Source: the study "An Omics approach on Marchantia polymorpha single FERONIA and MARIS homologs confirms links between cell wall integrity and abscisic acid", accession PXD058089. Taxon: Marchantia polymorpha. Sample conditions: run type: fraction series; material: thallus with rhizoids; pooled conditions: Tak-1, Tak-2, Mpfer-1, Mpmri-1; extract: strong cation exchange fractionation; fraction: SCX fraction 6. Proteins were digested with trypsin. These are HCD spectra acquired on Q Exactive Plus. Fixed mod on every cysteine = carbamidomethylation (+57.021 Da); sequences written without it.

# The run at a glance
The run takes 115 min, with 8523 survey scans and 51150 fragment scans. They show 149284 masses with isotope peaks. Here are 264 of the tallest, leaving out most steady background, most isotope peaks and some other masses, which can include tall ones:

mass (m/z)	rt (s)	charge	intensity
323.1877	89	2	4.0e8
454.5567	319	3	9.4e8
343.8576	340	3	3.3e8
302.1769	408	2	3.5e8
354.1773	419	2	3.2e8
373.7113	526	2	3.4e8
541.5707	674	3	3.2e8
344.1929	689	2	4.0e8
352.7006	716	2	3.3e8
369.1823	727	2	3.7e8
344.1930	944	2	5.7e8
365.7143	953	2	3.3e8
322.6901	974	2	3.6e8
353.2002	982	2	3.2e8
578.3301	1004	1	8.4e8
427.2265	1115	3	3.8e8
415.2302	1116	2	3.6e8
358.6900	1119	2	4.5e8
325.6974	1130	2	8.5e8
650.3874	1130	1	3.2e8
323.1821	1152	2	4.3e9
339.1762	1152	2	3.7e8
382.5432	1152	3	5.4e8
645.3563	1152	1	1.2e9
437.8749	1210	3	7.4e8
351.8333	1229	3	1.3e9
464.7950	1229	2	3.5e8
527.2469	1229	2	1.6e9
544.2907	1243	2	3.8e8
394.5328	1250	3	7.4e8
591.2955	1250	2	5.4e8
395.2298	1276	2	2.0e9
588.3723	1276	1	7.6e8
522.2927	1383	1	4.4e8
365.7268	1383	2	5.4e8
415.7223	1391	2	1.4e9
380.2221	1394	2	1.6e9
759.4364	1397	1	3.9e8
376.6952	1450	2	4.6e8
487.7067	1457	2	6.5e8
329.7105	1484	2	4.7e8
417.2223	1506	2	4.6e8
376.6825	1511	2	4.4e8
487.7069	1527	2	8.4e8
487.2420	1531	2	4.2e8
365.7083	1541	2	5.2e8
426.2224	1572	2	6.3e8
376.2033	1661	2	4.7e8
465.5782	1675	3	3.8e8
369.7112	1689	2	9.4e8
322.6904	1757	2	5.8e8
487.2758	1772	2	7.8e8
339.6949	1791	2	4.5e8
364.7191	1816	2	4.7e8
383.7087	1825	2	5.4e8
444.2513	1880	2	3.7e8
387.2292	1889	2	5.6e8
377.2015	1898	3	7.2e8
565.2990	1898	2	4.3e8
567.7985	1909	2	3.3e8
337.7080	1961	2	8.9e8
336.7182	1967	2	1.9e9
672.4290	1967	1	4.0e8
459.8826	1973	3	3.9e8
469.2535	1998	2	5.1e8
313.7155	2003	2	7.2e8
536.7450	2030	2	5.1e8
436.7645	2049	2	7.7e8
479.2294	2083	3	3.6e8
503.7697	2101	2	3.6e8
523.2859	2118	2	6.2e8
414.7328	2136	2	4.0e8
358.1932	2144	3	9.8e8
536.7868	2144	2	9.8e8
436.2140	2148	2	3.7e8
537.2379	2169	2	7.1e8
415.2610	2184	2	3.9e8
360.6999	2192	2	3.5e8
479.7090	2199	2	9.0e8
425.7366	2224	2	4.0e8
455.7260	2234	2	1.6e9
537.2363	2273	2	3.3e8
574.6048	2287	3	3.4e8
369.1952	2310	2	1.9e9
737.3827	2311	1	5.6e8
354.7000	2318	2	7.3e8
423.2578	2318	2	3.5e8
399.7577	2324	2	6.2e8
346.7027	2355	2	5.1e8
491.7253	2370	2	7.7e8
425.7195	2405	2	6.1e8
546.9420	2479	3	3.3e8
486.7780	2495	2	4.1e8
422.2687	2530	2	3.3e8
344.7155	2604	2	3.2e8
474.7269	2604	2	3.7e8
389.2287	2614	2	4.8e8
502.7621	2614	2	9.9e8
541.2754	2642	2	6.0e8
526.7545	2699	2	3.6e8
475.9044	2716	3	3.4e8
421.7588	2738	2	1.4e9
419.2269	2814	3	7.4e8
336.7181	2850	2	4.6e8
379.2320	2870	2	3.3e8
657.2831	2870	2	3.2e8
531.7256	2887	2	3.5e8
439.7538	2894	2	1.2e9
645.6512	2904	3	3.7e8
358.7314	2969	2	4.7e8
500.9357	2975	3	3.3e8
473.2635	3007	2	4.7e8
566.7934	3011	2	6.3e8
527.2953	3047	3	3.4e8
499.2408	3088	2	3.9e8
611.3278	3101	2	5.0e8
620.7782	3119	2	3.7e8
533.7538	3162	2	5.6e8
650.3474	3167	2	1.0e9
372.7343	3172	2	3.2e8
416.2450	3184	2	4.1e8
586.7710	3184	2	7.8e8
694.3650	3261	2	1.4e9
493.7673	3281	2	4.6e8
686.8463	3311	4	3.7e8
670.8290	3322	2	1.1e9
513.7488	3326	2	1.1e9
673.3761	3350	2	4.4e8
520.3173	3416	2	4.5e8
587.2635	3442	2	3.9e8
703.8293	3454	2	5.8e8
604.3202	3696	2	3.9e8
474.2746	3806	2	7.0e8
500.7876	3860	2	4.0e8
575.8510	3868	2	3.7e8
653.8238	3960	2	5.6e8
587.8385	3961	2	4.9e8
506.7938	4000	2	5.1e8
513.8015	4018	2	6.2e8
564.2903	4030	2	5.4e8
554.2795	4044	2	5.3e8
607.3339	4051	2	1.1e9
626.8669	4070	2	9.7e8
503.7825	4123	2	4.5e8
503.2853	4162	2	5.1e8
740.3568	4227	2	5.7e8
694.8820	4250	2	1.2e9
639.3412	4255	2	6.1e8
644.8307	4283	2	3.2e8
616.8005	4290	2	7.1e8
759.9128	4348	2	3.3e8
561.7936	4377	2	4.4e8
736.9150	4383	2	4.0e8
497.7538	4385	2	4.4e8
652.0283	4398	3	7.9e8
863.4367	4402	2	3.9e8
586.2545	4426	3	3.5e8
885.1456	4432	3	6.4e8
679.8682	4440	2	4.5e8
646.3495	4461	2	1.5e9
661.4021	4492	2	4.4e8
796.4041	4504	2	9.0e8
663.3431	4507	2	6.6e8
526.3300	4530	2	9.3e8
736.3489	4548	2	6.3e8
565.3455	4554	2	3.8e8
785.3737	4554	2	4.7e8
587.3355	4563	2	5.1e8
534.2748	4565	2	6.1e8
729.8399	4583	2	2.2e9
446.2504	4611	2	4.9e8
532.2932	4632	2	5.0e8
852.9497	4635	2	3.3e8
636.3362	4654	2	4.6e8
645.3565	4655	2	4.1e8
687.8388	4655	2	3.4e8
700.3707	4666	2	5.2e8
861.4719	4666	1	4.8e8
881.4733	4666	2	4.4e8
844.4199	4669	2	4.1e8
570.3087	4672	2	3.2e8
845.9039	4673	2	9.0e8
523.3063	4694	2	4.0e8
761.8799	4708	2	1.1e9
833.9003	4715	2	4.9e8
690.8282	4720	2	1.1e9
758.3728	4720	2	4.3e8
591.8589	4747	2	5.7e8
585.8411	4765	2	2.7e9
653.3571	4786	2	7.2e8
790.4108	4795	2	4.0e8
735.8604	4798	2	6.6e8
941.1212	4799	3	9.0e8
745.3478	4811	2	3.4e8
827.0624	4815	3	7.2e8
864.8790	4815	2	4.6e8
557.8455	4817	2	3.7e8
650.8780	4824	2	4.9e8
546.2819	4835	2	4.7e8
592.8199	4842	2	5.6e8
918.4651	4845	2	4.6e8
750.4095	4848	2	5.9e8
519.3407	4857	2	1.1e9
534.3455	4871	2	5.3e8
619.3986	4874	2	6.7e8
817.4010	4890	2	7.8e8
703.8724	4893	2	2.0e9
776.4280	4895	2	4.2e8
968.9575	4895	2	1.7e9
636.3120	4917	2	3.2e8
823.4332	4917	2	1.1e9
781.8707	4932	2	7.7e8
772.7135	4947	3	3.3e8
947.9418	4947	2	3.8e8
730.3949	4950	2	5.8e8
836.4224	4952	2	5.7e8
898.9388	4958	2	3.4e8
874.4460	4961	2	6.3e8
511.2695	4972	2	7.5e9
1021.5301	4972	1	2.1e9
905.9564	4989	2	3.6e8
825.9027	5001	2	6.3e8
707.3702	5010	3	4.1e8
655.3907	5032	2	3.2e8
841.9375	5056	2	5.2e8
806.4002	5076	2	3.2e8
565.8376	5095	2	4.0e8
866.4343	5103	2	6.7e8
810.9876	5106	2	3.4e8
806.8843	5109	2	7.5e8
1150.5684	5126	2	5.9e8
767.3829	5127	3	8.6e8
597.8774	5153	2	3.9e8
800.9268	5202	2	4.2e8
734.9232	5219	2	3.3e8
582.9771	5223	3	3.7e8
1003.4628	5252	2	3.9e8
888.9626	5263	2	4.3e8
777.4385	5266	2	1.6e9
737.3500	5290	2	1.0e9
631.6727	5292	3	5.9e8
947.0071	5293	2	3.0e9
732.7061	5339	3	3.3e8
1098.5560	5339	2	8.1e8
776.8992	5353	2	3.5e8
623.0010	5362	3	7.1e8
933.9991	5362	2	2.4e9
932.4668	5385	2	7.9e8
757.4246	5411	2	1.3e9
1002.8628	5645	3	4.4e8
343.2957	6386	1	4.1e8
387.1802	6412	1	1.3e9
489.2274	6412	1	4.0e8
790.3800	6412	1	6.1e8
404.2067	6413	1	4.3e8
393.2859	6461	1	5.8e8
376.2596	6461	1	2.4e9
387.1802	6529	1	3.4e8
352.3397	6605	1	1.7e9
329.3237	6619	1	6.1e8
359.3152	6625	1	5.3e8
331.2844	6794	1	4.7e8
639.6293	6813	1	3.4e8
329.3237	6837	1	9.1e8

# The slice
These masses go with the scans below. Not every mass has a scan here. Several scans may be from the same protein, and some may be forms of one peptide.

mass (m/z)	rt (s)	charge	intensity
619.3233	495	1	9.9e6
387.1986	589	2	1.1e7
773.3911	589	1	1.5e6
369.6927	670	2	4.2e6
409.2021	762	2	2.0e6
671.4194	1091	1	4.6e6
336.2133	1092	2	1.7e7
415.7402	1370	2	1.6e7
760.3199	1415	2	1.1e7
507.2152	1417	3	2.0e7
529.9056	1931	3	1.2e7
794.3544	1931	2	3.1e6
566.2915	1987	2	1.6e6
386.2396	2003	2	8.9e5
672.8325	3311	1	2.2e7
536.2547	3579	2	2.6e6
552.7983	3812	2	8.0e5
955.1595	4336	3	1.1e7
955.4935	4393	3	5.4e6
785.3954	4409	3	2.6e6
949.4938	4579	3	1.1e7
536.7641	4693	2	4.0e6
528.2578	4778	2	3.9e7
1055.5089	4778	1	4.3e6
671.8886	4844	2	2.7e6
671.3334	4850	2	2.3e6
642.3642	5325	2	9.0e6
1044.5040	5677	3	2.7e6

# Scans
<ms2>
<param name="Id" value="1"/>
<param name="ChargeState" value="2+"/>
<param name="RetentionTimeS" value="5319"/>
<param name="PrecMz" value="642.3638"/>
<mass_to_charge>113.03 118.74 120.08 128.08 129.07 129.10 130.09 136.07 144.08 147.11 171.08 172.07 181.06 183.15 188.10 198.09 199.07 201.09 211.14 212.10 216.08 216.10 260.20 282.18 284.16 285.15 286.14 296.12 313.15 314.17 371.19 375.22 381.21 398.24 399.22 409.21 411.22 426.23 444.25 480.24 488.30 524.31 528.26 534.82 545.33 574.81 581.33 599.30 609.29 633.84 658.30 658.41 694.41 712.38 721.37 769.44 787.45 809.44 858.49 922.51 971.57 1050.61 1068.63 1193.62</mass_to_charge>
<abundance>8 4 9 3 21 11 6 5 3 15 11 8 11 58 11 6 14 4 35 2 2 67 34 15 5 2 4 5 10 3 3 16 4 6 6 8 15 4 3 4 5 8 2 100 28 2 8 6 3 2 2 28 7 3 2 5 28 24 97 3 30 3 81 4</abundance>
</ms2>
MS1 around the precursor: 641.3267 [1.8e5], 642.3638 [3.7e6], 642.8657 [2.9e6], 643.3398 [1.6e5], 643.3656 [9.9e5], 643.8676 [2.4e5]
Fragment assignments: {"147.11": "y1+ +K", "260.20": "y2+ +L", "375.22": "y3+ +D", "488.30": "y4+ +I", "545.33": "y5+ +G", "658.41": "y6+ +L", "787.45": "y7+ +E", "858.49": "y8+ +A", "971.57": "y9+ +L", "1068.63": "y10+ +P", "534.82": "y10++", "216.10": "b2+ +TN", "313.15": "b3+ +P", "426.23": "b4+ +L", "129.10": "y1-H2O+", "130.09": "y1-NH3+", "769.44": "y7-H2O+", "1050.61": "y10-H2O+", "198.09": "b2-H2O+", "199.07": "b2-NH3+", "296.12": "b3-NH3+", "409.21": "b4-NH3+", "480.24": "b5-NH3+", "609.29": "b6-NH3+", "188.10": "a2+", "285.15": "a3+", "398.24": "a4+", "633.84": "p-NH3++", "183.15": "internal PL-CO", "201.09": "internal AE", "211.14": "internal PL", "212.10": "internal NP", "282.18": "internal PLA", "286.14": "internal GID", "314.17": "internal LAE", "371.19": "internal AELG", "399.22": "internal LGID", "411.22": "internal PLAE", "524.31": "internal PLAEL", "581.33": "internal PLAELG"}
Likeliest peptide: TNPLAELGIDLK (firm)
Protein: ENTH domain-containing protein (Mp_6g02740, A0AAF6BMV9)

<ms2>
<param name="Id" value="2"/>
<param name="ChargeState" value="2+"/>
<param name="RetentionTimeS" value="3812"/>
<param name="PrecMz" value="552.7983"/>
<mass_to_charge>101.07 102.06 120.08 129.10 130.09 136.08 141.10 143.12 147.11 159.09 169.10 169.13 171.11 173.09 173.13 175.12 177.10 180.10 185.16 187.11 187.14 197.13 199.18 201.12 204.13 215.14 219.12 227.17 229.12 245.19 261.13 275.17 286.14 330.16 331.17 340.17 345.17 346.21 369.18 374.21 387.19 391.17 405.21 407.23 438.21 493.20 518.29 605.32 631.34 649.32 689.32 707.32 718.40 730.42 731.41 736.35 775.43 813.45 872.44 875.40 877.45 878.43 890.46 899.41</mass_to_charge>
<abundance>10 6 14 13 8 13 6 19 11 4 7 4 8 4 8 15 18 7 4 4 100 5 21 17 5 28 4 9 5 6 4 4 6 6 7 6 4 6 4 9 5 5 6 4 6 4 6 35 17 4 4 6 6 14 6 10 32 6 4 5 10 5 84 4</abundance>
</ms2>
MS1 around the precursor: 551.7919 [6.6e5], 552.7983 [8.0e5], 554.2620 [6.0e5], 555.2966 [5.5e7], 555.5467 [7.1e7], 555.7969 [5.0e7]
Fragment assignments: {"175.12": "y1+ +R", "405.21": "y3+ +TE", "518.29": "y4+ +L", "605.32": "y5+ +S", "718.40": "y6+ +I", "775.43": "y7+ +G", "890.46": "y8+ +D", "215.14": "b2+ +TL", "330.16": "b3+ +D", "387.19": "b4+ +G", "872.44": "y8-H2O+", "197.13": "b2-H2O+", "369.18": "b4-H2O+", "187.14": "a2+", "143.12": "internal GI-CO", "171.11": "internal GI", "173.13": "internal IS-CO", "201.12": "internal IS", "229.12": "internal LD", "286.14": "internal LDG", "102.06": "imm(E)"}
Likeliest peptide: TLDGISLTER (firm)
Protein: RNA 3'-terminal-phosphate cyclase (ATP) (Mp_5g16050, A0AAF6BIV0)

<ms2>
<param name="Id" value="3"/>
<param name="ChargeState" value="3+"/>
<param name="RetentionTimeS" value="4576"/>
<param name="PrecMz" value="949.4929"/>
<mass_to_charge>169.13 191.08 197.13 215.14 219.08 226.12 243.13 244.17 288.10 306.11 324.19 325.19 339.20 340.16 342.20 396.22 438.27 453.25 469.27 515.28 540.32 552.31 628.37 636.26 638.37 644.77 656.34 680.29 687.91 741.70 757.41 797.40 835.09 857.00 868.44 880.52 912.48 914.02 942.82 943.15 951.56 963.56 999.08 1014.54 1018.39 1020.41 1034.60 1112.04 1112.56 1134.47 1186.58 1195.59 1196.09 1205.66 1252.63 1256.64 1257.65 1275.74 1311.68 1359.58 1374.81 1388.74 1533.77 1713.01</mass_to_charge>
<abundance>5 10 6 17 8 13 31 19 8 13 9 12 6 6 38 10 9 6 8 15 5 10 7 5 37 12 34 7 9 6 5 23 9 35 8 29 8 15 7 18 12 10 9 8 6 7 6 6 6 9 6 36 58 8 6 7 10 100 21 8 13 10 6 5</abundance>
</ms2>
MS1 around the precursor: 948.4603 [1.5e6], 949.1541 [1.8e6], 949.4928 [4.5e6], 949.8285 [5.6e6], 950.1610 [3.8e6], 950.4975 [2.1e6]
Fragment assignments: {"244.17": "y2+ +PK", "469.27": "y4+ +PQ", "880.52": "y8+", "951.56": "y9+ +A", "540.32": "y10++ +Q", "1275.74": "y12+ +PV", "638.37": "y12++", "1374.81": "y13+ +V", "687.91": "y13++", "1713.01": "y17+", "857.00": "y17++", "914.02": "y18++ +N", "963.56": "y19++ +V", "999.08": "y20++ +A", "1034.60": "y21++ +A", "1205.66": "y25++", "219.08": "b2+ +SM", "306.11": "b3+ +S", "1020.41": "b11+", "1134.47": "b12+ +N", "1359.58": "b15+ +PGA", "288.10": "b3-H2O+", "191.08": "a2+", "169.13": "internal VP-CO", "197.13": "internal VP", "226.12": "internal PQ", "325.19": "internal PVQ", "339.20": "internal PGAI", "340.16": "internal NPGA", "396.22": "internal PVQA", "438.27": "internal PGAIV"}
Likeliest peptide: SMSMGGNNAAVNPGAIVPVQAPVSKPQPK (firm)
Protein: ENTH domain-containing protein (Mp_6g02740, A0AAF6BMV9)

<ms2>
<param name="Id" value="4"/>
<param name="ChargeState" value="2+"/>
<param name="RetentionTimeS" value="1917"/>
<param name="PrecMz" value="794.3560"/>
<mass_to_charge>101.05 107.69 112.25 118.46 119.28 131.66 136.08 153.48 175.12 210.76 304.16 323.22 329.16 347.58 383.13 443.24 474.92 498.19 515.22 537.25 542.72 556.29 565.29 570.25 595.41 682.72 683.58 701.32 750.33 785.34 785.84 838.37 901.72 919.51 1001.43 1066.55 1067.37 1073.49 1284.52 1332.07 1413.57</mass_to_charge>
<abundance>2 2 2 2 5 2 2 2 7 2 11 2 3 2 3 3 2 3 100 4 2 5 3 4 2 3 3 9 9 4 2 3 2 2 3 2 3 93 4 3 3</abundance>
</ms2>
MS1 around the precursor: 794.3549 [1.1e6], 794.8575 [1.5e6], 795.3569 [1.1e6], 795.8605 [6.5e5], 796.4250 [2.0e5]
Fragment assignments: {"175.12": "y1+ +R", "304.16": "y2+ +E", "750.33": "y6+", "1073.49": "y9+ +PPE", "537.25": "y9++", "701.32": "y12++ +RGD", "515.22": "b5+", "838.37": "b8+ +PPE", "1001.43": "b9+ +Y", "1413.57": "b13+", "570.25": "y5-NH3+", "498.19": "b5-NH3+", "785.34": "p-H2O++", "785.84": "p-NH3++", "329.16": "internal DRG", "136.08": "imm(Y)"}
Likeliest peptide: ADRGDPPEYPGEER (good)
Protein: ENTH domain-containing protein (Mp_6g02740, A0AAF6BMV9)

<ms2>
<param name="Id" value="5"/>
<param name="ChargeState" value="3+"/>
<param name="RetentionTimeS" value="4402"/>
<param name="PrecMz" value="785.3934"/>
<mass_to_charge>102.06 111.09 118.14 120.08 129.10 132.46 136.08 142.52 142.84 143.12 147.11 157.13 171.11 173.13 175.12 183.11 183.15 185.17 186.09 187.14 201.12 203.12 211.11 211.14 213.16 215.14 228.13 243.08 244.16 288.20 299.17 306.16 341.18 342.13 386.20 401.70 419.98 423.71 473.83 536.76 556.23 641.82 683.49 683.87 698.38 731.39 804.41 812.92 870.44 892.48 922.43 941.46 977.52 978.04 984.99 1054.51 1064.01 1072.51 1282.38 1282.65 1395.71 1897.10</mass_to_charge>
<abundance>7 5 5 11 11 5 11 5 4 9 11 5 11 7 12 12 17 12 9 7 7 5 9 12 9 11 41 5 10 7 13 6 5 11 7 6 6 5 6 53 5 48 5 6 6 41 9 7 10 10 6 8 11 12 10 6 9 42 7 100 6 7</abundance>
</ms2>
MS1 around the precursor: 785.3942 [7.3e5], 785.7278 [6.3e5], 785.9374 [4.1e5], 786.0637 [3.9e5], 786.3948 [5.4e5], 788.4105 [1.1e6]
Fragment assignments: {"175.12": "y1+ +R", "306.16": "y2+ +M", "731.39": "y6+", "423.71": "y7++ +D", "536.76": "y9++ +PE", "641.82": "y11++ +PL", "1395.71": "y12+ +I", "698.38": "y12++", "812.92": "y14++ +QT", "870.44": "y15++ +D", "941.46": "y17++ +AA", "984.99": "y18++ +S", "1064.01": "y20++ +AS", "228.13": "b2+ +IN", "299.17": "b3+ +A", "386.20": "b4+ +S", "1072.51": "b11+", "1282.65": "b13+ +PL", "804.41": "y14-NH3++", "211.11": "b2-NH3+", "1054.51": "b11-H2O+", "183.15": "internal IP-CO", "186.09": "internal NA", "187.14": "internal TI-CO", "211.14": "internal IP", "215.14": "internal TI", "341.18": "internal DPK", "342.13": "internal PED", "102.06": "imm(E)"}
Likeliest peptide: INASSAADQTIPLPEDPKAEMR (firm)
Protein: Uncharacterized protein (AXG93_1976s1250, A0A176VDI4)

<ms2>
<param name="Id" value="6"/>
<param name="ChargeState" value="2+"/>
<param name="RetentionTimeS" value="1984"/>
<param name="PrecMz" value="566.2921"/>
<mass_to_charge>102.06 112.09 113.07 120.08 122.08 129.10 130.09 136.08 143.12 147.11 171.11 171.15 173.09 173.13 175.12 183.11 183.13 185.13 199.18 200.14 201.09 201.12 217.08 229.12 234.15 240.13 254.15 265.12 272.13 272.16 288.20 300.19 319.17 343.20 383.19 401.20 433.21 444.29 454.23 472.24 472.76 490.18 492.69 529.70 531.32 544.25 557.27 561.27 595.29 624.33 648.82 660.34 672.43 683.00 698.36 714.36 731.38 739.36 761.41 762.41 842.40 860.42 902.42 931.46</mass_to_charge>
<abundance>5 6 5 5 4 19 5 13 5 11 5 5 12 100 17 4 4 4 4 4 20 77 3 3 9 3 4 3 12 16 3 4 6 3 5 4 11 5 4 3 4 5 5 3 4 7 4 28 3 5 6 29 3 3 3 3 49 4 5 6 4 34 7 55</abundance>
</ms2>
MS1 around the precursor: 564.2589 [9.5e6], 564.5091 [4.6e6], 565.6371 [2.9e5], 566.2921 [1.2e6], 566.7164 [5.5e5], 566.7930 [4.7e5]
Fragment assignments: {"175.12": "y1+ +R", "319.17": "y3+ +GS", "433.21": "y4+ +N", "561.27": "y5+ +Q", "660.34": "y6+ +V", "731.38": "y7+ +A", "860.42": "y8+ +E", "931.46": "y9+ +A", "201.12": "b2+ +SL", "272.16": "b3+ +A", "401.20": "b4+ +E", "472.24": "b5+ +A", "544.25": "y5-NH3+", "842.40": "y8-H2O+", "183.11": "b2-H2O+", "254.15": "b3-H2O+", "383.19": "b4-H2O+", "454.23": "b5-H2O+", "173.13": "a2+", "143.12": "internal AV-CO", "171.11": "internal AV", "173.09": "internal AE-CO", "185.13": "internal LA", "201.09": "internal AE", "102.06": "imm(E)", "112.09": "imm(R-NH3)"}
Likeliest peptide: SLAEAVQNGSR (firm)
Protein: non-specific serine/threonine protein kinase (AXG93_2338s1210, A0A176VIZ3)

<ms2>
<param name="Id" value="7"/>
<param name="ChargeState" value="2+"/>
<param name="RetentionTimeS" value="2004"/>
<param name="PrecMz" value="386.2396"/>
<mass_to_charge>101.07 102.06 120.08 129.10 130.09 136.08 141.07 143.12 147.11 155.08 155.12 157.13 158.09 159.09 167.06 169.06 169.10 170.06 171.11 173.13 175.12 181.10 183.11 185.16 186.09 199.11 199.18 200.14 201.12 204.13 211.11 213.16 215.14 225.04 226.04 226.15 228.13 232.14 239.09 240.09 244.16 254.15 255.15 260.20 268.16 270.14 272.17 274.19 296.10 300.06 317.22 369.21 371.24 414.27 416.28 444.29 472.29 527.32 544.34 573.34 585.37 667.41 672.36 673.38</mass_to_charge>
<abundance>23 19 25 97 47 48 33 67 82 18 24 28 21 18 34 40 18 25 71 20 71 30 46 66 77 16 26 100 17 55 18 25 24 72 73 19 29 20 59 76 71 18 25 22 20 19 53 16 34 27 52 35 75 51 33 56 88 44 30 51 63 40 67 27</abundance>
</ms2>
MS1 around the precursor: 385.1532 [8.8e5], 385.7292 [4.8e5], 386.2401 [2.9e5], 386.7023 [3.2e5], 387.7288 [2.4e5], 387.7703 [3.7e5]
Fragment assignments: {"147.11": "y1+ +K", "204.13": "y2+ +G", "317.22": "y3+ +I", "416.28": "y4+ +V", "544.34": "y5+ +Q", "228.13": "b2+ +NL", "129.10": "y1-H2O+", "130.09": "y1-NH3+", "527.32": "y5-NH3+", "211.11": "b2-NH3+", "200.14": "a2+", "101.07": "imm(Q)"}
Likeliest peptide: NLQVIGK (firm)
Protein: polynucleotide adenylyltransferase (AXG93_1356s1160, A0A176WRZ7)

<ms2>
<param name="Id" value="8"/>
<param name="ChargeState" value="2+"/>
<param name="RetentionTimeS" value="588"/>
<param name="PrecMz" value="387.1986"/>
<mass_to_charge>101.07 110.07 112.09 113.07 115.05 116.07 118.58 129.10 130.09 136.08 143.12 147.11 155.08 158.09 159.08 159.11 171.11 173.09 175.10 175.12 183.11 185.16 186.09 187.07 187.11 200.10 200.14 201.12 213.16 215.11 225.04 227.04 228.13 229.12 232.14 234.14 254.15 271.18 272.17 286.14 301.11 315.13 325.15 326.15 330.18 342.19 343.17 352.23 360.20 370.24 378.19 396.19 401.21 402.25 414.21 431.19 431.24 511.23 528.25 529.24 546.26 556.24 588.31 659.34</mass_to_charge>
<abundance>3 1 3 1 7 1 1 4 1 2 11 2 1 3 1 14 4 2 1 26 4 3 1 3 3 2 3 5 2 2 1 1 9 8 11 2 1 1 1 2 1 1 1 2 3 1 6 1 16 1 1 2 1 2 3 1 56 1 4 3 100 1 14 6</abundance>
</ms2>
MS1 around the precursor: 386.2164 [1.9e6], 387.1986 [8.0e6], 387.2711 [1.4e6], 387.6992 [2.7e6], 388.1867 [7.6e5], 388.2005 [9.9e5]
Fragment assignments: {"175.12": "y1+ +R", "232.14": "y2+ +G", "360.20": "y3+ +Q", "431.24": "y4+ +A", "546.26": "y5+ +D", "659.34": "y6+ +L", "330.18": "y6++", "115.05": "b2+ +GG", "228.13": "b3+ +L", "158.09": "y1-NH3+", "215.11": "y2-NH3+", "342.19": "y3-H2O+", "528.25": "y5-H2O+", "529.24": "y5-NH3+", "325.15": "b4-H2O+", "200.14": "a3+", "378.19": "p-H2O++", "143.12": "internal GL-CO", "159.08": "internal DA-CO", "171.11": "internal GL", "186.09": "internal QG", "187.07": "internal DA", "200.10": "internal AQ", "201.12": "internal LD-CO", "229.12": "internal LD", "286.14": "internal GLD", "315.13": "internal DAQ", "101.07": "imm(Q)", "112.09": "imm(R-NH3)"}
Likeliest peptide: GGLDAQGR (firm)
Protein: Photosystem II 10 kDa polypeptide, chloroplastic (AXG93_1356s1000, A0A176WR39)

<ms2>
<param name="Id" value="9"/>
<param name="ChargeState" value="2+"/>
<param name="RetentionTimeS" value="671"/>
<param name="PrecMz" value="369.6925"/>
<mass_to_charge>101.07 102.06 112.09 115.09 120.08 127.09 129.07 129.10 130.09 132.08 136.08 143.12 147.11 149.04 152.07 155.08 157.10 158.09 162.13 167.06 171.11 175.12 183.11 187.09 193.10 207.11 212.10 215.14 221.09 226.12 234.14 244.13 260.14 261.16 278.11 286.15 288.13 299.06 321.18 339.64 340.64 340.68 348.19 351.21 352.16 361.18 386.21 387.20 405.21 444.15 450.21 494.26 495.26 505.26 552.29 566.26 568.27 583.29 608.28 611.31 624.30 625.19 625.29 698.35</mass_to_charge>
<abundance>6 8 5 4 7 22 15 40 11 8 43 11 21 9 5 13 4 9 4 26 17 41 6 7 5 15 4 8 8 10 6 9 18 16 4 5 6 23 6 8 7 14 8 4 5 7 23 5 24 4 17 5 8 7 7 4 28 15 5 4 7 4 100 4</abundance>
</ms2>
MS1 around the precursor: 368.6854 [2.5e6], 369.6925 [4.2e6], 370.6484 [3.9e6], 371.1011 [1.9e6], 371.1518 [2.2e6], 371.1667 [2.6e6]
Fragment assignments: -
Likeliest peptide: no confident match

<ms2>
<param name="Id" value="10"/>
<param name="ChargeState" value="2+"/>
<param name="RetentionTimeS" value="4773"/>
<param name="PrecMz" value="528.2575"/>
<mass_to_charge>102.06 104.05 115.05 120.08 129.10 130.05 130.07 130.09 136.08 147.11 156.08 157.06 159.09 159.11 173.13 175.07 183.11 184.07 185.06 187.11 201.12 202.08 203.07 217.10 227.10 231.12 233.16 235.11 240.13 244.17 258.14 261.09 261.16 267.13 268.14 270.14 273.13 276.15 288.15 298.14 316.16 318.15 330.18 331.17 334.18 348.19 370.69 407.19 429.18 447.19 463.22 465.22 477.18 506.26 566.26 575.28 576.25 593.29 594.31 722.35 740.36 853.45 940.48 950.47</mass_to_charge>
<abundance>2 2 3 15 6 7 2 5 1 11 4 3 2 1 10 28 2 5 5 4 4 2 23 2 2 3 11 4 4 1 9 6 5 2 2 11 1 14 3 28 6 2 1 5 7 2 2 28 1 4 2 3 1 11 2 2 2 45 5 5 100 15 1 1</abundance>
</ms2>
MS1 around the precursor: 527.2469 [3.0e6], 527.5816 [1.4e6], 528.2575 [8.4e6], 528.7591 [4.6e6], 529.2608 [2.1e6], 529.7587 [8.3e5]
Fragment assignments: {"147.11": "y1+ +K", "276.15": "y2+ +E", "407.19": "y3+ +M", "506.26": "y4+ +V", "593.29": "y5+ +S", "740.36": "y6+ +F", "370.69": "y6++", "853.45": "y7+ +I", "940.48": "y8+ +S", "203.07": "b2+ +DS", "463.22": "b4+ +IF", "129.10": "y1-H2O+", "130.09": "y1-NH3+", "258.14": "y2-H2O+", "575.28": "y5-H2O+", "722.35": "y6-H2O+", "185.06": "b2-H2O+", "298.14": "b3-H2O+", "175.07": "a2+", "288.15": "a3+", "159.11": "internal SV-CO", "173.13": "internal SI-CO", "183.11": "internal SI-H2O", "187.11": "internal SV", "201.12": "internal SI", "217.10": "internal FS-H2O", "231.12": "internal VM", "233.16": "internal IF-CO", "235.11": "internal FS", "261.09": "internal ME", "261.16": "internal IF", "318.15": "internal SVM", "330.18": "internal SIF-H2O", "334.18": "internal FSV", "348.19": "internal SIF", "447.19": "internal SVME", "465.22": "internal FSVM", "102.06": "imm(E)", "104.05": "imm(M)", "120.08": "imm(F)"}
Likeliest peptide: DSIFSVMEK (firm)
Protein: ENTH domain-containing protein (Mp_6g02740, A0AAF6BMV9)

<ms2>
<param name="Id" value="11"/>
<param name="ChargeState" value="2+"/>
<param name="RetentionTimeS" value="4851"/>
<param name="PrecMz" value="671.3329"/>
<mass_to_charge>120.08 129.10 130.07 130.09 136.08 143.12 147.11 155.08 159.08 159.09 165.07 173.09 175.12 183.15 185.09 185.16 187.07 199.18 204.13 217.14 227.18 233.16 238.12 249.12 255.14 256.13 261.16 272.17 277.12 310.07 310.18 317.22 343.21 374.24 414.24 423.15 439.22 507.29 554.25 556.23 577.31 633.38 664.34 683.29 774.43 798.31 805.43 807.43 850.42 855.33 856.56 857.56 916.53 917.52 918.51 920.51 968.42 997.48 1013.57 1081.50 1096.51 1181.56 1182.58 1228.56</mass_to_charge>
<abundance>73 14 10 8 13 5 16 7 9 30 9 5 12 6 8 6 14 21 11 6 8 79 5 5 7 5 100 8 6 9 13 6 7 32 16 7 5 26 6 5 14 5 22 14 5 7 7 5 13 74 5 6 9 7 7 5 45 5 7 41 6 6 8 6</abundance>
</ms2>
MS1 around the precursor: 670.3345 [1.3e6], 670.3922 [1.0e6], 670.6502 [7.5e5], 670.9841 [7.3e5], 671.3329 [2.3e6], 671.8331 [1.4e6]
Fragment assignments: {"147.11": "y1+ +K", "310.18": "y2+ +Y", "439.22": "y3+ +E", "554.25": "y4+ +D", "683.29": "y5+ +E", "798.31": "y6+ +D", "855.33": "y7+ +G", "968.42": "y8+ +I", "1081.50": "y9+ +L", "1228.56": "y10+ +F", "261.16": "b2+ +LF", "374.24": "b3+ +L", "129.10": "y1-H2O+", "130.09": "y1-NH3+", "233.16": "a2+", "199.18": "internal LI-CO", "227.18": "internal LI", "120.08": "imm(F)", "136.08": "imm(Y)"}
Likeliest peptide: LFLIGDEDEYK (firm)
Protein: Uncharacterized protein (AXG93_4009s1260, A0A176W413)

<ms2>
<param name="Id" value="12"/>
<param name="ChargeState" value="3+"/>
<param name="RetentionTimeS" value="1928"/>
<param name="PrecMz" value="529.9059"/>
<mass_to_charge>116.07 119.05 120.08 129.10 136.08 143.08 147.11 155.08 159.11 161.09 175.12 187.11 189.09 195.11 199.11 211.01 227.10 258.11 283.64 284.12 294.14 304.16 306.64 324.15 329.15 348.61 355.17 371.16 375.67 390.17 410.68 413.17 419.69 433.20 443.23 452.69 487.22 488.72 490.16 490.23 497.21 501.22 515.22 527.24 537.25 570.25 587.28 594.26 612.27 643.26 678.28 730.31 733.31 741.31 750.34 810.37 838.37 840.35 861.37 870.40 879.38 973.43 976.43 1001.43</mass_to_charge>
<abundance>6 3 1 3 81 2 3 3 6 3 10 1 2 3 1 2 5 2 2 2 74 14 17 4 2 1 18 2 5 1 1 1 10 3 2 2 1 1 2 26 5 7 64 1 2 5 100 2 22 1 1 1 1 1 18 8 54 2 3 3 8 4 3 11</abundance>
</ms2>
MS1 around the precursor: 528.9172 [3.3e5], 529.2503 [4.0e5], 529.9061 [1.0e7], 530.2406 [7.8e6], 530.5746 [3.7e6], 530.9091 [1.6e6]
Same neutral mass as scan 4, at another charge and at about the same time. Shared peaks include that scan's b5+, b8+, b9+, y1+, y2+, y6+ and y9++.
Fragment assignments: {"175.12": "y1+ +R", "304.16": "y2+ +E", "433.20": "y3+ +E", "490.23": "y4+ +G", "587.28": "y5+ +P", "294.14": "y5++", "750.34": "y6+ +Y", "375.67": "y6++", "879.38": "y7+ +E", "976.43": "y8+ +P", "488.72": "y8++", "537.25": "y9++ +P", "515.22": "b5+", "258.11": "b5++", "612.27": "b6+ +P", "306.64": "b6++", "355.17": "b7++ +P", "838.37": "b8+ +E", "419.69": "b8++", "1001.43": "b9+ +Y", "501.22": "b9++", "570.25": "y5-NH3+", "733.31": "y6-NH3+", "861.37": "y7-H2O+", "497.21": "b5-H2O+", "594.26": "b6-H2O+", "410.68": "b8-H2O++", "487.22": "a5+", "810.37": "a8+", "973.43": "a9+", "155.08": "internal PG", "195.11": "internal PP", "199.11": "internal PE-CO", "227.10": "internal PE", "284.12": "internal PGE", "324.15": "internal PPE", "329.15": "internal DRG", "390.17": "internal PEY", "413.17": "internal PGEE", "136.08": "imm(Y)"}
Likeliest peptide: ADRGDPPEYPGEER (firm)
Protein: ENTH domain-containing protein (Mp_6g02740, A0AAF6BMV9)

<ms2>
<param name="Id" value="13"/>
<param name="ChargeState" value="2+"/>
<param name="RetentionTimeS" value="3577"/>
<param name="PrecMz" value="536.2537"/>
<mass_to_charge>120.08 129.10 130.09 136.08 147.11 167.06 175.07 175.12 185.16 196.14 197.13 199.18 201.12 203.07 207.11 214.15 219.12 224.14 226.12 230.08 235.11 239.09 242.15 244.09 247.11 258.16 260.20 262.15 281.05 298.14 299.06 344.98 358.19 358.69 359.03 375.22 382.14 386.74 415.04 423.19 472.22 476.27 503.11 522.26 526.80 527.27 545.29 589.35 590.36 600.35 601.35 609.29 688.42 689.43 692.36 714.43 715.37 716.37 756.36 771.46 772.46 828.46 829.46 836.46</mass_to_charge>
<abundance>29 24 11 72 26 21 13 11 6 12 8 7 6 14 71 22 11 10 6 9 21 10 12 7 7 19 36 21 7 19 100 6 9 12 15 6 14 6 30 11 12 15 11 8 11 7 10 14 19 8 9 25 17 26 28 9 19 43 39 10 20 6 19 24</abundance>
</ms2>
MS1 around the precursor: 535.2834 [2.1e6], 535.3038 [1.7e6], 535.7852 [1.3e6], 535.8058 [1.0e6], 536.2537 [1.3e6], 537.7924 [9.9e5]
Against scan 10, the neutral mass is about 15.99 Da heavier. The peaks in common include scan 10's b2+ and y1+. Shifted by that mass: that scan's y3+ to 423.19, y4+ to 522.26, y5+ to 609.29, y6+ to 756.36.
Fragment assignments: {"147.11": "y1+ +K", "423.19": "y3+ +M[Oxidation]E", "522.26": "y4+ +V", "609.29": "y5+ +S", "756.36": "y6+ +F", "203.07": "b2+ +DS", "129.10": "y1-H2O+", "130.09": "y1-NH3+", "545.29": "y5-CH4SO+", "692.36": "y6-CH4SO+", "298.14": "b3-H2O+", "175.07": "a2+", "120.08": "imm(F)"}
Likeliest peptide: DSIFSVM[Oxidation]EK (firm)
Protein: ENTH domain-containing protein (Mp_6g02740, A0AAF6BMV9)

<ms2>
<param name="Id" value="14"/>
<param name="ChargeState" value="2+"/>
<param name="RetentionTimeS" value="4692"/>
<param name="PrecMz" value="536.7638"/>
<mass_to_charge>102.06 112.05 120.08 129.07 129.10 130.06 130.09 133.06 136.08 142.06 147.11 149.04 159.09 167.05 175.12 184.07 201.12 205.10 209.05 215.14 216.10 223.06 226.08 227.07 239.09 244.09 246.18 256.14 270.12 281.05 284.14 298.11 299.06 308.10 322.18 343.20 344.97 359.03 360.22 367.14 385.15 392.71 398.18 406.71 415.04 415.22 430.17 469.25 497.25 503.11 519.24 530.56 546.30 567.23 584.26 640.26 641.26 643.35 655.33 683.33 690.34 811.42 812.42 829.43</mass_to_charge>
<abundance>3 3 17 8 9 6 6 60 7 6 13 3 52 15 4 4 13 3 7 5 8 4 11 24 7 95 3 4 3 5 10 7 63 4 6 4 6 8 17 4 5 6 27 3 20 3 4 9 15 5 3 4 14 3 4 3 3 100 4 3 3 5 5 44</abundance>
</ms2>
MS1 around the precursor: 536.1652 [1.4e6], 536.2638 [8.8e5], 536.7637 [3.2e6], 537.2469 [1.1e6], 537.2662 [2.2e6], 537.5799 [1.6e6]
Fragment assignments: {"147.11": "y1+ +K", "246.18": "y2+ +V", "360.22": "y3+ +N", "546.30": "y4+ +W", "643.35": "y5+ +P", "322.18": "y5++", "829.43": "y6+ +W", "415.22": "y6++", "244.09": "b2+ +DQ", "430.17": "b3+ +W", "129.10": "y1-H2O+", "130.09": "y1-NH3+", "343.20": "y3-NH3+", "406.71": "y6-NH3++", "226.08": "b2-H2O+", "227.07": "b2-NH3+", "216.10": "a2+", "256.14": "internal WP-CO", "284.14": "internal WP", "398.18": "internal PWN", "497.25": "internal PWNV", "584.26": "internal WPWN", "159.09": "imm(W)"}
Likeliest peptide: DQWPWNVK (firm)
Protein: RRM domain-containing protein (AXG93_613s1070, A0A176VKP4)

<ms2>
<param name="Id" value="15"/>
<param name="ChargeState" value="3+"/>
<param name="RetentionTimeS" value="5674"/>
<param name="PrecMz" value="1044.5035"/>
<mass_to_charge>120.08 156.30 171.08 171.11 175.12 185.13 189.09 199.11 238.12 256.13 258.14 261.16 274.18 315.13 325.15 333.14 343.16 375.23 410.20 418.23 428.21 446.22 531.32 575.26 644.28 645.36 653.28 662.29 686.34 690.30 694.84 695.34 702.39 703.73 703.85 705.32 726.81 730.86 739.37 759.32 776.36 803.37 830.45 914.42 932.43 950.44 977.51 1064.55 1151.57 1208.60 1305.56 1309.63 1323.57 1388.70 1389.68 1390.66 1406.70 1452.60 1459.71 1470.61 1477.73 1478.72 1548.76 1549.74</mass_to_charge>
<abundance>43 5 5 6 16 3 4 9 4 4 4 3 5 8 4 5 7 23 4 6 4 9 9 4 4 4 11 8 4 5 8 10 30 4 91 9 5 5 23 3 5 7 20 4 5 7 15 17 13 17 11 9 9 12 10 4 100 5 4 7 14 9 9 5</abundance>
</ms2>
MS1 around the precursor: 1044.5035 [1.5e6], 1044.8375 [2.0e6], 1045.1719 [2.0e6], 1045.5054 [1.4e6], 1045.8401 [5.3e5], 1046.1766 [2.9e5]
Fragment assignments: {"175.12": "y1+ +R", "274.18": "y2+ +V", "375.23": "y3+ +T", "531.32": "y5+ +GV", "645.36": "y6+ +N", "702.39": "y7+ +G", "830.45": "y8+ +Q", "977.51": "y9+ +F", "1064.55": "y10+ +S", "1151.57": "y11+ +S", "1208.60": "y12+ +G", "1309.63": "y13+ +T", "1406.70": "y14+ +P", "703.85": "y14++", "1477.73": "y15+ +A", "739.37": "y15++", "1548.76": "y16+ +A", "189.09": "b2+ +ST", "333.14": "b4+ +SG", "446.22": "b5+ +I", "575.26": "b6+ +E", "690.30": "b7+ +D", "803.37": "b8+ +L", "950.44": "b9+ +F", "1323.57": "b13+", "1470.61": "b14+ +F", "1388.70": "y14-H2O+", "1389.68": "y14-NH3+", "694.84": "y14-H2O++", "695.34": "y14-NH3++", "1459.71": "y15-H2O+", "730.86": "y15-NH3++", "171.08": "b2-H2O+", "315.13": "b4-H2O+", "428.21": "b5-H2O+", "932.43": "b9-H2O+", "1305.56": "b13-H2O+", "418.23": "a5+", "171.11": "internal GI", "185.13": "internal LA", "199.11": "internal PT", "238.12": "internal PTG-H2O", "256.13": "internal PTG", "258.14": "internal SGI", "261.16": "internal LF", "343.16": "internal PTGS", "120.08": "imm(F)"}
Likeliest peptide: STSGIEDLFGDNSFLAAPTGSSFQGNGVTVR (firm)
Protein: ENTH domain-containing protein (Mp_6g02740, A0AAF6BMV9)

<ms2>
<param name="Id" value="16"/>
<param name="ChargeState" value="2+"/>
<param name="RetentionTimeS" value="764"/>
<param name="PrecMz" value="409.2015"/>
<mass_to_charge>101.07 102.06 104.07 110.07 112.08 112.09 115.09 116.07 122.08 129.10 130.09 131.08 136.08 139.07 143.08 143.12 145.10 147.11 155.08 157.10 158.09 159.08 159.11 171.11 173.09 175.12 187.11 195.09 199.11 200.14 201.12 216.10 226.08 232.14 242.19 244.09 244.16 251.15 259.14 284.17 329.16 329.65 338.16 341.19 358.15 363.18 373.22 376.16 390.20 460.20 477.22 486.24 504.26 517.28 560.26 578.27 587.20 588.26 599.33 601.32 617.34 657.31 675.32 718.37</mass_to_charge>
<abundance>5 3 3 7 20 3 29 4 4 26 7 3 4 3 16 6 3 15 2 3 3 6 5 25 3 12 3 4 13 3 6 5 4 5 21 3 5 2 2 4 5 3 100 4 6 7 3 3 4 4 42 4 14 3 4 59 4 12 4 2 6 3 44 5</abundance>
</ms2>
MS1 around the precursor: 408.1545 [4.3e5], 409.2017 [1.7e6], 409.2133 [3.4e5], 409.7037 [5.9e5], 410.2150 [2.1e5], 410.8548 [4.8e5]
Fragment assignments: {"175.12": "y1+ +R", "232.14": "y2+ +G", "363.18": "y3+ +M", "477.22": "y4+ +N", "578.27": "y5+ +T", "675.32": "y6+ +P", "338.16": "y6++", "143.08": "b2+ +AA", "158.09": "y1-NH3+", "460.20": "y4-NH3+", "560.26": "y5-H2O+", "657.31": "y6-H2O+", "329.16": "y6-H2O++", "329.65": "y6-NH3++", "115.09": "a2+", "171.11": "internal PT-CO", "199.11": "internal PT", "216.10": "internal TN", "112.09": "imm(R-NH3)"}
Likeliest peptide: AAPTNMGR (firm)
Protein: ENTH domain-containing protein (Mp_6g02740, A0AAF6BMV9)

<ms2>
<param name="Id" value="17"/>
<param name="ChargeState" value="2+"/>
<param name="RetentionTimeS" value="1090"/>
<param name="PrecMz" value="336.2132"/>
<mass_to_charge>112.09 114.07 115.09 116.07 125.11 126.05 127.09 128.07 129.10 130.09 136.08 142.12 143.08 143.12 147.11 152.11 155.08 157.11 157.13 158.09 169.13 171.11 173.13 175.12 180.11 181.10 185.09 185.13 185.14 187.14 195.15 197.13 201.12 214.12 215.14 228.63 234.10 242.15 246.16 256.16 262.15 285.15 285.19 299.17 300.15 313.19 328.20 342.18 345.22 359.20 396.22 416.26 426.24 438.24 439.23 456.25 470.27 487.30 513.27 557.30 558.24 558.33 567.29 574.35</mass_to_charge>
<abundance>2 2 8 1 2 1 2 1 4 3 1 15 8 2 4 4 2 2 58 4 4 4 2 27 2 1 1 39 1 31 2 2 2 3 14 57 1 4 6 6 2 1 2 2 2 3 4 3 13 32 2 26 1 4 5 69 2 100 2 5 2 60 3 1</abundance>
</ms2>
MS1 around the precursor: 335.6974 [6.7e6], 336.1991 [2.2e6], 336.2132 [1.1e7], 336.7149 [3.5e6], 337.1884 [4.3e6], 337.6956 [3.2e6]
Fragment assignments: {"175.12": "y1+ +R", "246.16": "y2+ +A", "345.22": "y3+ +V", "416.26": "y4+ +A", "487.30": "y5+ +A", "558.33": "y6+ +A", "185.13": "b2+ +LA", "256.16": "b3+ +A", "157.11": "y1-H2O+", "158.09": "y1-NH3+", "328.20": "y3-NH3+", "470.27": "y5-NH3+", "157.13": "a2+", "115.09": "internal AA-CO", "143.08": "internal AA", "143.12": "internal AV-CO", "171.11": "internal AV", "214.12": "internal AAA", "242.15": "internal AAV", "313.19": "internal AAAV", "112.09": "imm(R-NH3)"}
Likeliest peptide: LAAAVAR (good)
Protein: ENTH domain-containing protein (Mp_6g02740, A0AAF6BMV9)

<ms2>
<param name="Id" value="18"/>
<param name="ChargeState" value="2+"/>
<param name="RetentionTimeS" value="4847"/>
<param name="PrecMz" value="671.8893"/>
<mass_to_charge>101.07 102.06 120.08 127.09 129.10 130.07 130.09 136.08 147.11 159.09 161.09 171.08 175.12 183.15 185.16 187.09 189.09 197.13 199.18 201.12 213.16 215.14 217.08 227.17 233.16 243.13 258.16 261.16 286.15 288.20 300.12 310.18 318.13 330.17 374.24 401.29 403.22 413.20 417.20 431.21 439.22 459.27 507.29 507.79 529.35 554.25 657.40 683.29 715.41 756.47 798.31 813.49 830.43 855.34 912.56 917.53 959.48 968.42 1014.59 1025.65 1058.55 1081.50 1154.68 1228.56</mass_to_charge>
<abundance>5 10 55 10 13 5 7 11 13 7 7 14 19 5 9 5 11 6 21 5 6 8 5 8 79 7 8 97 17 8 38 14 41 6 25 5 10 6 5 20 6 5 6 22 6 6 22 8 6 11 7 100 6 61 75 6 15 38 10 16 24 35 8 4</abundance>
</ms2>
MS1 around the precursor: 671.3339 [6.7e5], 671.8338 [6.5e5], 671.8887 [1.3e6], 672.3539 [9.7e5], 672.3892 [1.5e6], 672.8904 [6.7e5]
Fragment assignments: {"175.12": "y1+ +R", "288.20": "y2+ +L", "401.29": "y3+ +L", "529.35": "y4+ +Q", "657.40": "y5+ +Q", "756.47": "y6+ +V", "813.49": "y7+ +G", "912.56": "y8+ +V", "1025.65": "y9+ +I", "1154.68": "y10+ +E", "189.09": "b2+ +TS", "318.13": "b3+ +E", "431.21": "b4+ +I", "171.08": "b2-H2O+", "300.12": "b3-H2O+", "413.20": "b4-H2O+", "161.09": "a2+", "403.22": "a4+", "330.17": "internal SEI", "101.07": "imm(Q)", "102.06": "imm(E)"}
Likeliest peptide: TSEIVGVQQLLR (firm)
Protein: Uncharacterized protein (AXG93_872s1140, A0A176VMH5)
Further peaks fit a co-eluting peptide: LFLIGDEDEYK (2+), giving y1+ 147.11, b2+ 261.16, y2+ 310.18, b3+ 374.24, y3+ 439.22, y4+ 554.25, y5+ 683.29, y6+ 798.31, y7+ 855.34, y8+ 968.42, y9+ 1081.50

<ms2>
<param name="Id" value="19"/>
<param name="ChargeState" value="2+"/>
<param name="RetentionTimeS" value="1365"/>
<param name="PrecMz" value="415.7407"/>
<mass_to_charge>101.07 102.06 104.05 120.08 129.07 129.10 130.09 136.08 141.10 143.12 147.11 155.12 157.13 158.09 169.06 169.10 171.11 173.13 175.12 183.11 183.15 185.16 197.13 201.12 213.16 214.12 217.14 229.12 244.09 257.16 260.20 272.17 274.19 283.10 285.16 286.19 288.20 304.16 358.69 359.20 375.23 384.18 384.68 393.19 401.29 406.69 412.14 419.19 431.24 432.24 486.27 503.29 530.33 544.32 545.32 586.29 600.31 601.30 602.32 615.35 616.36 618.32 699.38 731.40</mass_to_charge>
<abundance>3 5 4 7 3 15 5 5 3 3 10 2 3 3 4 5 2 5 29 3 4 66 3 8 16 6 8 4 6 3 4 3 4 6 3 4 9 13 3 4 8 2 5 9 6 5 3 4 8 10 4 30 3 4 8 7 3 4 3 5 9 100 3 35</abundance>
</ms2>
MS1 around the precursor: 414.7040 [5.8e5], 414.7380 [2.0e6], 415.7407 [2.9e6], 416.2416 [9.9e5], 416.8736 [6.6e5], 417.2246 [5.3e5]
Fragment assignments: {"175.12": "y1+ +R", "274.19": "y2+ +V", "375.23": "y3+ +T", "503.29": "y4+ +Q", "618.32": "y5+ +D", "731.40": "y6+ +L", "213.16": "b2+ +VL", "158.09": "y1-NH3+", "257.16": "y2-NH3+", "486.27": "y4-NH3+", "600.31": "y5-H2O+", "601.30": "y5-NH3+", "185.16": "a2+", "173.13": "internal TV-CO", "183.11": "internal TV-H2O", "201.12": "internal TV", "229.12": "internal LD", "244.09": "internal DQ", "101.07": "imm(Q)"}
Likeliest peptide: VLDQTVR (firm)
Protein: ENTH domain-containing protein (Mp_6g02740, A0AAF6BMV9)

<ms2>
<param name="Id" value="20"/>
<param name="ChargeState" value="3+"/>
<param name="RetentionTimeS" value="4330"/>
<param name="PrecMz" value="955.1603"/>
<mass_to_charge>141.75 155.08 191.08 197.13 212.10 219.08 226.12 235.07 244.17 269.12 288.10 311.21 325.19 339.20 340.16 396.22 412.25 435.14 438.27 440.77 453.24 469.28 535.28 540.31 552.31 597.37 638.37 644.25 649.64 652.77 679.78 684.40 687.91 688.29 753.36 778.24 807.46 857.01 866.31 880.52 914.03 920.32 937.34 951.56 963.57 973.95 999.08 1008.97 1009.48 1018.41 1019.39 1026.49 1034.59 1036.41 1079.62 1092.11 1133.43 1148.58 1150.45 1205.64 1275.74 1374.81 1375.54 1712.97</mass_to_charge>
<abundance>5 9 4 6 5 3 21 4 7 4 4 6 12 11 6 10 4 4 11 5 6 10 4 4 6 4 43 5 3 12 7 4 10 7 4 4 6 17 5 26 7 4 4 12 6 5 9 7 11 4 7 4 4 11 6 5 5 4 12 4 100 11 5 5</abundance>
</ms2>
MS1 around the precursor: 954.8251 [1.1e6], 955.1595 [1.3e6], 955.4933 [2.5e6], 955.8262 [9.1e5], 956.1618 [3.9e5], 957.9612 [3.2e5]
Fragment assignments: {"244.17": "y2+ +PK", "469.28": "y4+ +PQ", "597.37": "y5+ +K", "684.40": "y6+ +S", "880.52": "y8+ +PV", "440.77": "y8++", "951.56": "y9+ +A", "1079.62": "y10+ +Q", "540.31": "y10++", "1275.74": "y12+ +PV", "638.37": "y12++", "1374.81": "y13+ +V", "687.91": "y13++", "857.01": "y17++", "914.03": "y18++ +N", "963.57": "y19++ +V", "999.08": "y20++ +A", "1034.59": "y21++ +A", "1205.64": "y25++", "219.08": "b2+ +SM", "866.31": "b9+", "937.34": "b10+ +A", "1036.41": "b11+ +V", "1150.45": "b12+ +N", "288.10": "b3-H2O+", "435.14": "b4-H2O+", "778.24": "b8-NH3+", "920.32": "b10-NH3+", "1018.41": "b11-H2O+", "1019.39": "b11-NH3+", "1133.43": "b12-NH3+", "191.08": "a2+", "155.08": "internal PG", "197.13": "internal VP", "212.10": "internal NP", "226.12": "internal PQ", "235.07": "internal SM[Oxidation]", "269.12": "internal NPG", "325.19": "internal PVQ", "339.20": "internal PGAI", "340.16": "internal NPGA", "396.22": "internal PVQA", "412.25": "internal PVSK", "438.27": "internal PGAIV"}
Likeliest peptide: SMSM[Oxidation]GGNNAAVNPGAIVPVQAPVSKPQPK via the M+1 peak (good) / SM[Oxidation]SMGGNNAAVNPGAIVPVQAPVSKPQPK via the M+1 peak (speculative)
The site of the modification is ambiguous.
Protein: ENTH domain-containing protein (Mp_6g02740, A0AAF6BMV9)

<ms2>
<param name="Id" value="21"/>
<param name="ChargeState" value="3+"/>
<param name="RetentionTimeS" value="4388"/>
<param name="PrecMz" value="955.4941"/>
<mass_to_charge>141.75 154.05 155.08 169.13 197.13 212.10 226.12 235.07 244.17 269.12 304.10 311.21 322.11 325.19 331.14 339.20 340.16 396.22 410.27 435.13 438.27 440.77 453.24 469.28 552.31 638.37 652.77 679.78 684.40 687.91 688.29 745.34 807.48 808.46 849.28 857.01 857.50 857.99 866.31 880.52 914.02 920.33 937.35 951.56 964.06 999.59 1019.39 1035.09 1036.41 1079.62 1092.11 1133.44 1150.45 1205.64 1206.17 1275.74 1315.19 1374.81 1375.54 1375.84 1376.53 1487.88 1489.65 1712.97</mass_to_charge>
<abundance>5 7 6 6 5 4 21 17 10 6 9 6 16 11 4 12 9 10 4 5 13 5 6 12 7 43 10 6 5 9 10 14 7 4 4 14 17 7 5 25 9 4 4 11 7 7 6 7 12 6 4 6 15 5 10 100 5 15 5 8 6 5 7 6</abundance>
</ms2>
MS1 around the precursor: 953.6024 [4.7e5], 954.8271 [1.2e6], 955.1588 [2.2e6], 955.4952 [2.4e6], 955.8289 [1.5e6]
Fragment assignments: {"244.17": "y2+ +PK", "469.28": "y4+ +PQ", "684.40": "y6+ +SK", "880.52": "y8+ +PV", "440.77": "y8++", "951.56": "y9+ +A", "1079.62": "y10+ +Q", "1275.74": "y12+ +PV", "638.37": "y12++", "1374.81": "y13+ +V", "687.91": "y13++", "1487.88": "y14+ +I", "857.01": "y17++ +PGA", "914.02": "y18++ +N", "235.07": "b2+ +SM[Oxidation]", "322.11": "b3+ +S", "866.31": "b9+", "937.35": "b10+ +A", "1036.41": "b11+ +V", "1150.45": "b12+ +N", "304.10": "b3-H2O+", "435.13": "b4-H2O+", "849.28": "b9-NH3+", "920.33": "b10-NH3+", "1019.39": "b11-NH3+", "1133.44": "b12-NH3+", "155.08": "internal PG", "169.13": "internal VP-CO", "197.13": "internal VP", "212.10": "internal NP", "226.12": "internal PQ", "269.12": "internal NPG", "325.19": "internal PVQ", "339.20": "internal PGAI", "340.16": "internal NPGA", "396.22": "internal PVQA", "438.27": "internal PGAIV", "857.50": "y17++ isotope"}
Likeliest peptide: SM[Oxidation]SMGGNNAAVNPGAIVPVQAPVSKPQPK via the M+2 peak (firm)
Protein: ENTH domain-containing protein (Mp_6g02740, A0AAF6BMV9)

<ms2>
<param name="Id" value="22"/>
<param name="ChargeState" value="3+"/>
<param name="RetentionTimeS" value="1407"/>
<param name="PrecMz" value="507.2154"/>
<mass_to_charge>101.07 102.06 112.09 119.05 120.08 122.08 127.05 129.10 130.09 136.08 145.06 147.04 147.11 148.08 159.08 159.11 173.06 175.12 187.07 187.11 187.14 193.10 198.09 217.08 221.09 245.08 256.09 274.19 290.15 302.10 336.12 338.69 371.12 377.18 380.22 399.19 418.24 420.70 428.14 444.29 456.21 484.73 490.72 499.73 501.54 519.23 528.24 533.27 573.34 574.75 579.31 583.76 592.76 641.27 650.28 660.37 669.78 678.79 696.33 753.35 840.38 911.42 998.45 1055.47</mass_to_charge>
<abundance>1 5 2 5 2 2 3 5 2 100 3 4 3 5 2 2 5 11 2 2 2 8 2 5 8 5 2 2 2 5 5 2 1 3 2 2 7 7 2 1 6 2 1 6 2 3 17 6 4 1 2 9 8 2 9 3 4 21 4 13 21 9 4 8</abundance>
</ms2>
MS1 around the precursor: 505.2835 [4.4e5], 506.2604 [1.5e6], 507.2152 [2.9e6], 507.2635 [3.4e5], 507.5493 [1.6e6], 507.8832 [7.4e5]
Fragment assignments: {"175.12": "y1+ +R", "290.15": "y2+ +D", "418.24": "y3+ +K", "533.27": "y4+ +D", "696.33": "y5+ +Y", "753.35": "y6+ +G", "377.18": "y6++", "840.38": "y7+ +S", "420.70": "y7++", "911.42": "y8+ +A", "456.21": "y8++", "998.45": "y9+ +S", "499.73": "y9++", "1055.47": "y10+ +G", "528.24": "y10++", "592.76": "y11++ +E", "650.28": "y12++ +D", "678.79": "y13++ +G", "221.09": "b2+ +YG", "336.12": "b3+ +D", "490.72": "y9-H2O++", "519.23": "y10-H2O++", "583.76": "y11-H2O++", "641.27": "y12-H2O++", "669.78": "y13-H2O++", "193.10": "a2+", "501.54": "p-NH3+++", "127.05": "internal GS-H2O", "145.06": "internal GS", "159.08": "internal SA", "173.06": "internal GD", "187.07": "internal EG", "217.08": "internal DE-CO", "245.08": "internal DE", "302.10": "internal GDE", "102.06": "imm(E)", "112.09": "imm(R-NH3)", "136.08": "imm(Y)"}
Likeliest peptide: YGDEGSASGYDKDR (firm)
Protein: ENTH domain-containing protein (Mp_6g02740, A0AAF6BMV9)

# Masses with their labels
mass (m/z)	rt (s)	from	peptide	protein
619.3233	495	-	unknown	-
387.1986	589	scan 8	GGLDAQGR	Photosystem II 10 kDa polypeptide, chloroplastic (A0A176WR39)
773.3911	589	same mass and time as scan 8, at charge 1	GGLDAQGR	Photosystem II 10 kDa polypeptide, chloroplastic (A0A176WR39)
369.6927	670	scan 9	unknown	-
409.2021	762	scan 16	AAPTNMGR	ENTH domain-containing protein (A0AAF6BMV9)
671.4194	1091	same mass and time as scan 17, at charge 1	LAAAVAR	ENTH domain-containing protein (A0AAF6BMV9)
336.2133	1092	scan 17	LAAAVAR	ENTH domain-containing protein (A0AAF6BMV9)
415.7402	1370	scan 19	VLDQTVR	ENTH domain-containing protein (A0AAF6BMV9)
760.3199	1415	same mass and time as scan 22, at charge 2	YGDEGSASGYDKDR	ENTH domain-containing protein (A0AAF6BMV9)
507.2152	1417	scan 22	YGDEGSASGYDKDR	ENTH domain-containing protein (A0AAF6BMV9)
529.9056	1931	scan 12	ADRGDPPEYPGEER	ENTH domain-containing protein (A0AAF6BMV9)
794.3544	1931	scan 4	ADRGDPPEYPGEER	ENTH domain-containing protein (A0AAF6BMV9)
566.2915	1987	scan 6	SLAEAVQNGSR	non-specific serine/threonine protein kinase (A0A176VIZ3)
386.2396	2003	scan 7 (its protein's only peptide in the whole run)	NLQVIGK	polynucleotide adenylyltransferase (A0A176WRZ7) (rests on one peptide)
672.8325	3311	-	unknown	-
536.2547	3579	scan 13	DSIFSVM[Oxidation]EK	ENTH domain-containing protein (A0AAF6BMV9)
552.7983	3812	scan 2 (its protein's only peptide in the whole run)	TLDGISLTER	RNA 3'-terminal-phosphate cyclase (ATP) (A0AAF6BIV0) (rests on one peptide)
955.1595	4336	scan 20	SMSM[Oxidation]GGNNAAVNPGAIVPVQAPVSKPQPK via the M+1 peak (site uncertain)	ENTH domain-containing protein (A0AAF6BMV9)
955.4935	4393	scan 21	SM[Oxidation]SMGGNNAAVNPGAIVPVQAPVSKPQPK via the M+2 peak	ENTH domain-containing protein (A0AAF6BMV9)
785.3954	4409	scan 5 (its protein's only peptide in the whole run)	INASSAADQTIPLPEDPKAEMR	Uncharacterized protein (A0A176VDI4) (rests on one peptide)
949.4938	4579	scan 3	SMSMGGNNAAVNPGAIVPVQAPVSKPQPK	ENTH domain-containing protein (A0AAF6BMV9)
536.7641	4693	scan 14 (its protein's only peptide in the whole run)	DQWPWNVK	RRM domain-containing protein (A0A176VKP4) (rests on one peptide)
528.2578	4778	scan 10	DSIFSVMEK	ENTH domain-containing protein (A0AAF6BMV9)
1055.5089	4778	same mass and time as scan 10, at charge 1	DSIFSVMEK	ENTH domain-containing protein (A0AAF6BMV9)
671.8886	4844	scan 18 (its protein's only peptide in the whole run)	TSEIVGVQQLLR	Uncharacterized protein (A0A176VMH5) (rests on one peptide)
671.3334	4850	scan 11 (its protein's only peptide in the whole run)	LFLIGDEDEYK	Uncharacterized protein (A0A176W413) (rests on one peptide)
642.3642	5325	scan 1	TNPLAELGIDLK	ENTH domain-containing protein (A0AAF6BMV9)
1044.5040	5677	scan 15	STSGIEDLFGDNSFLAAPTGSSFQGNGVTVR	ENTH domain-containing protein (A0AAF6BMV9)

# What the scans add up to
- Scans 1, 3, 4, 10, 12, 13, 15, 16, 17, 19, 20, 21 and 22: 9 peptides of ENTH domain-containing protein (Mp_6g02740, A0AAF6BMV9). These scans cover residues 6-12, 267-280, 300-313, 318-324, 414-444, 622-650, 677-697 and 703-710 of its 863 residues.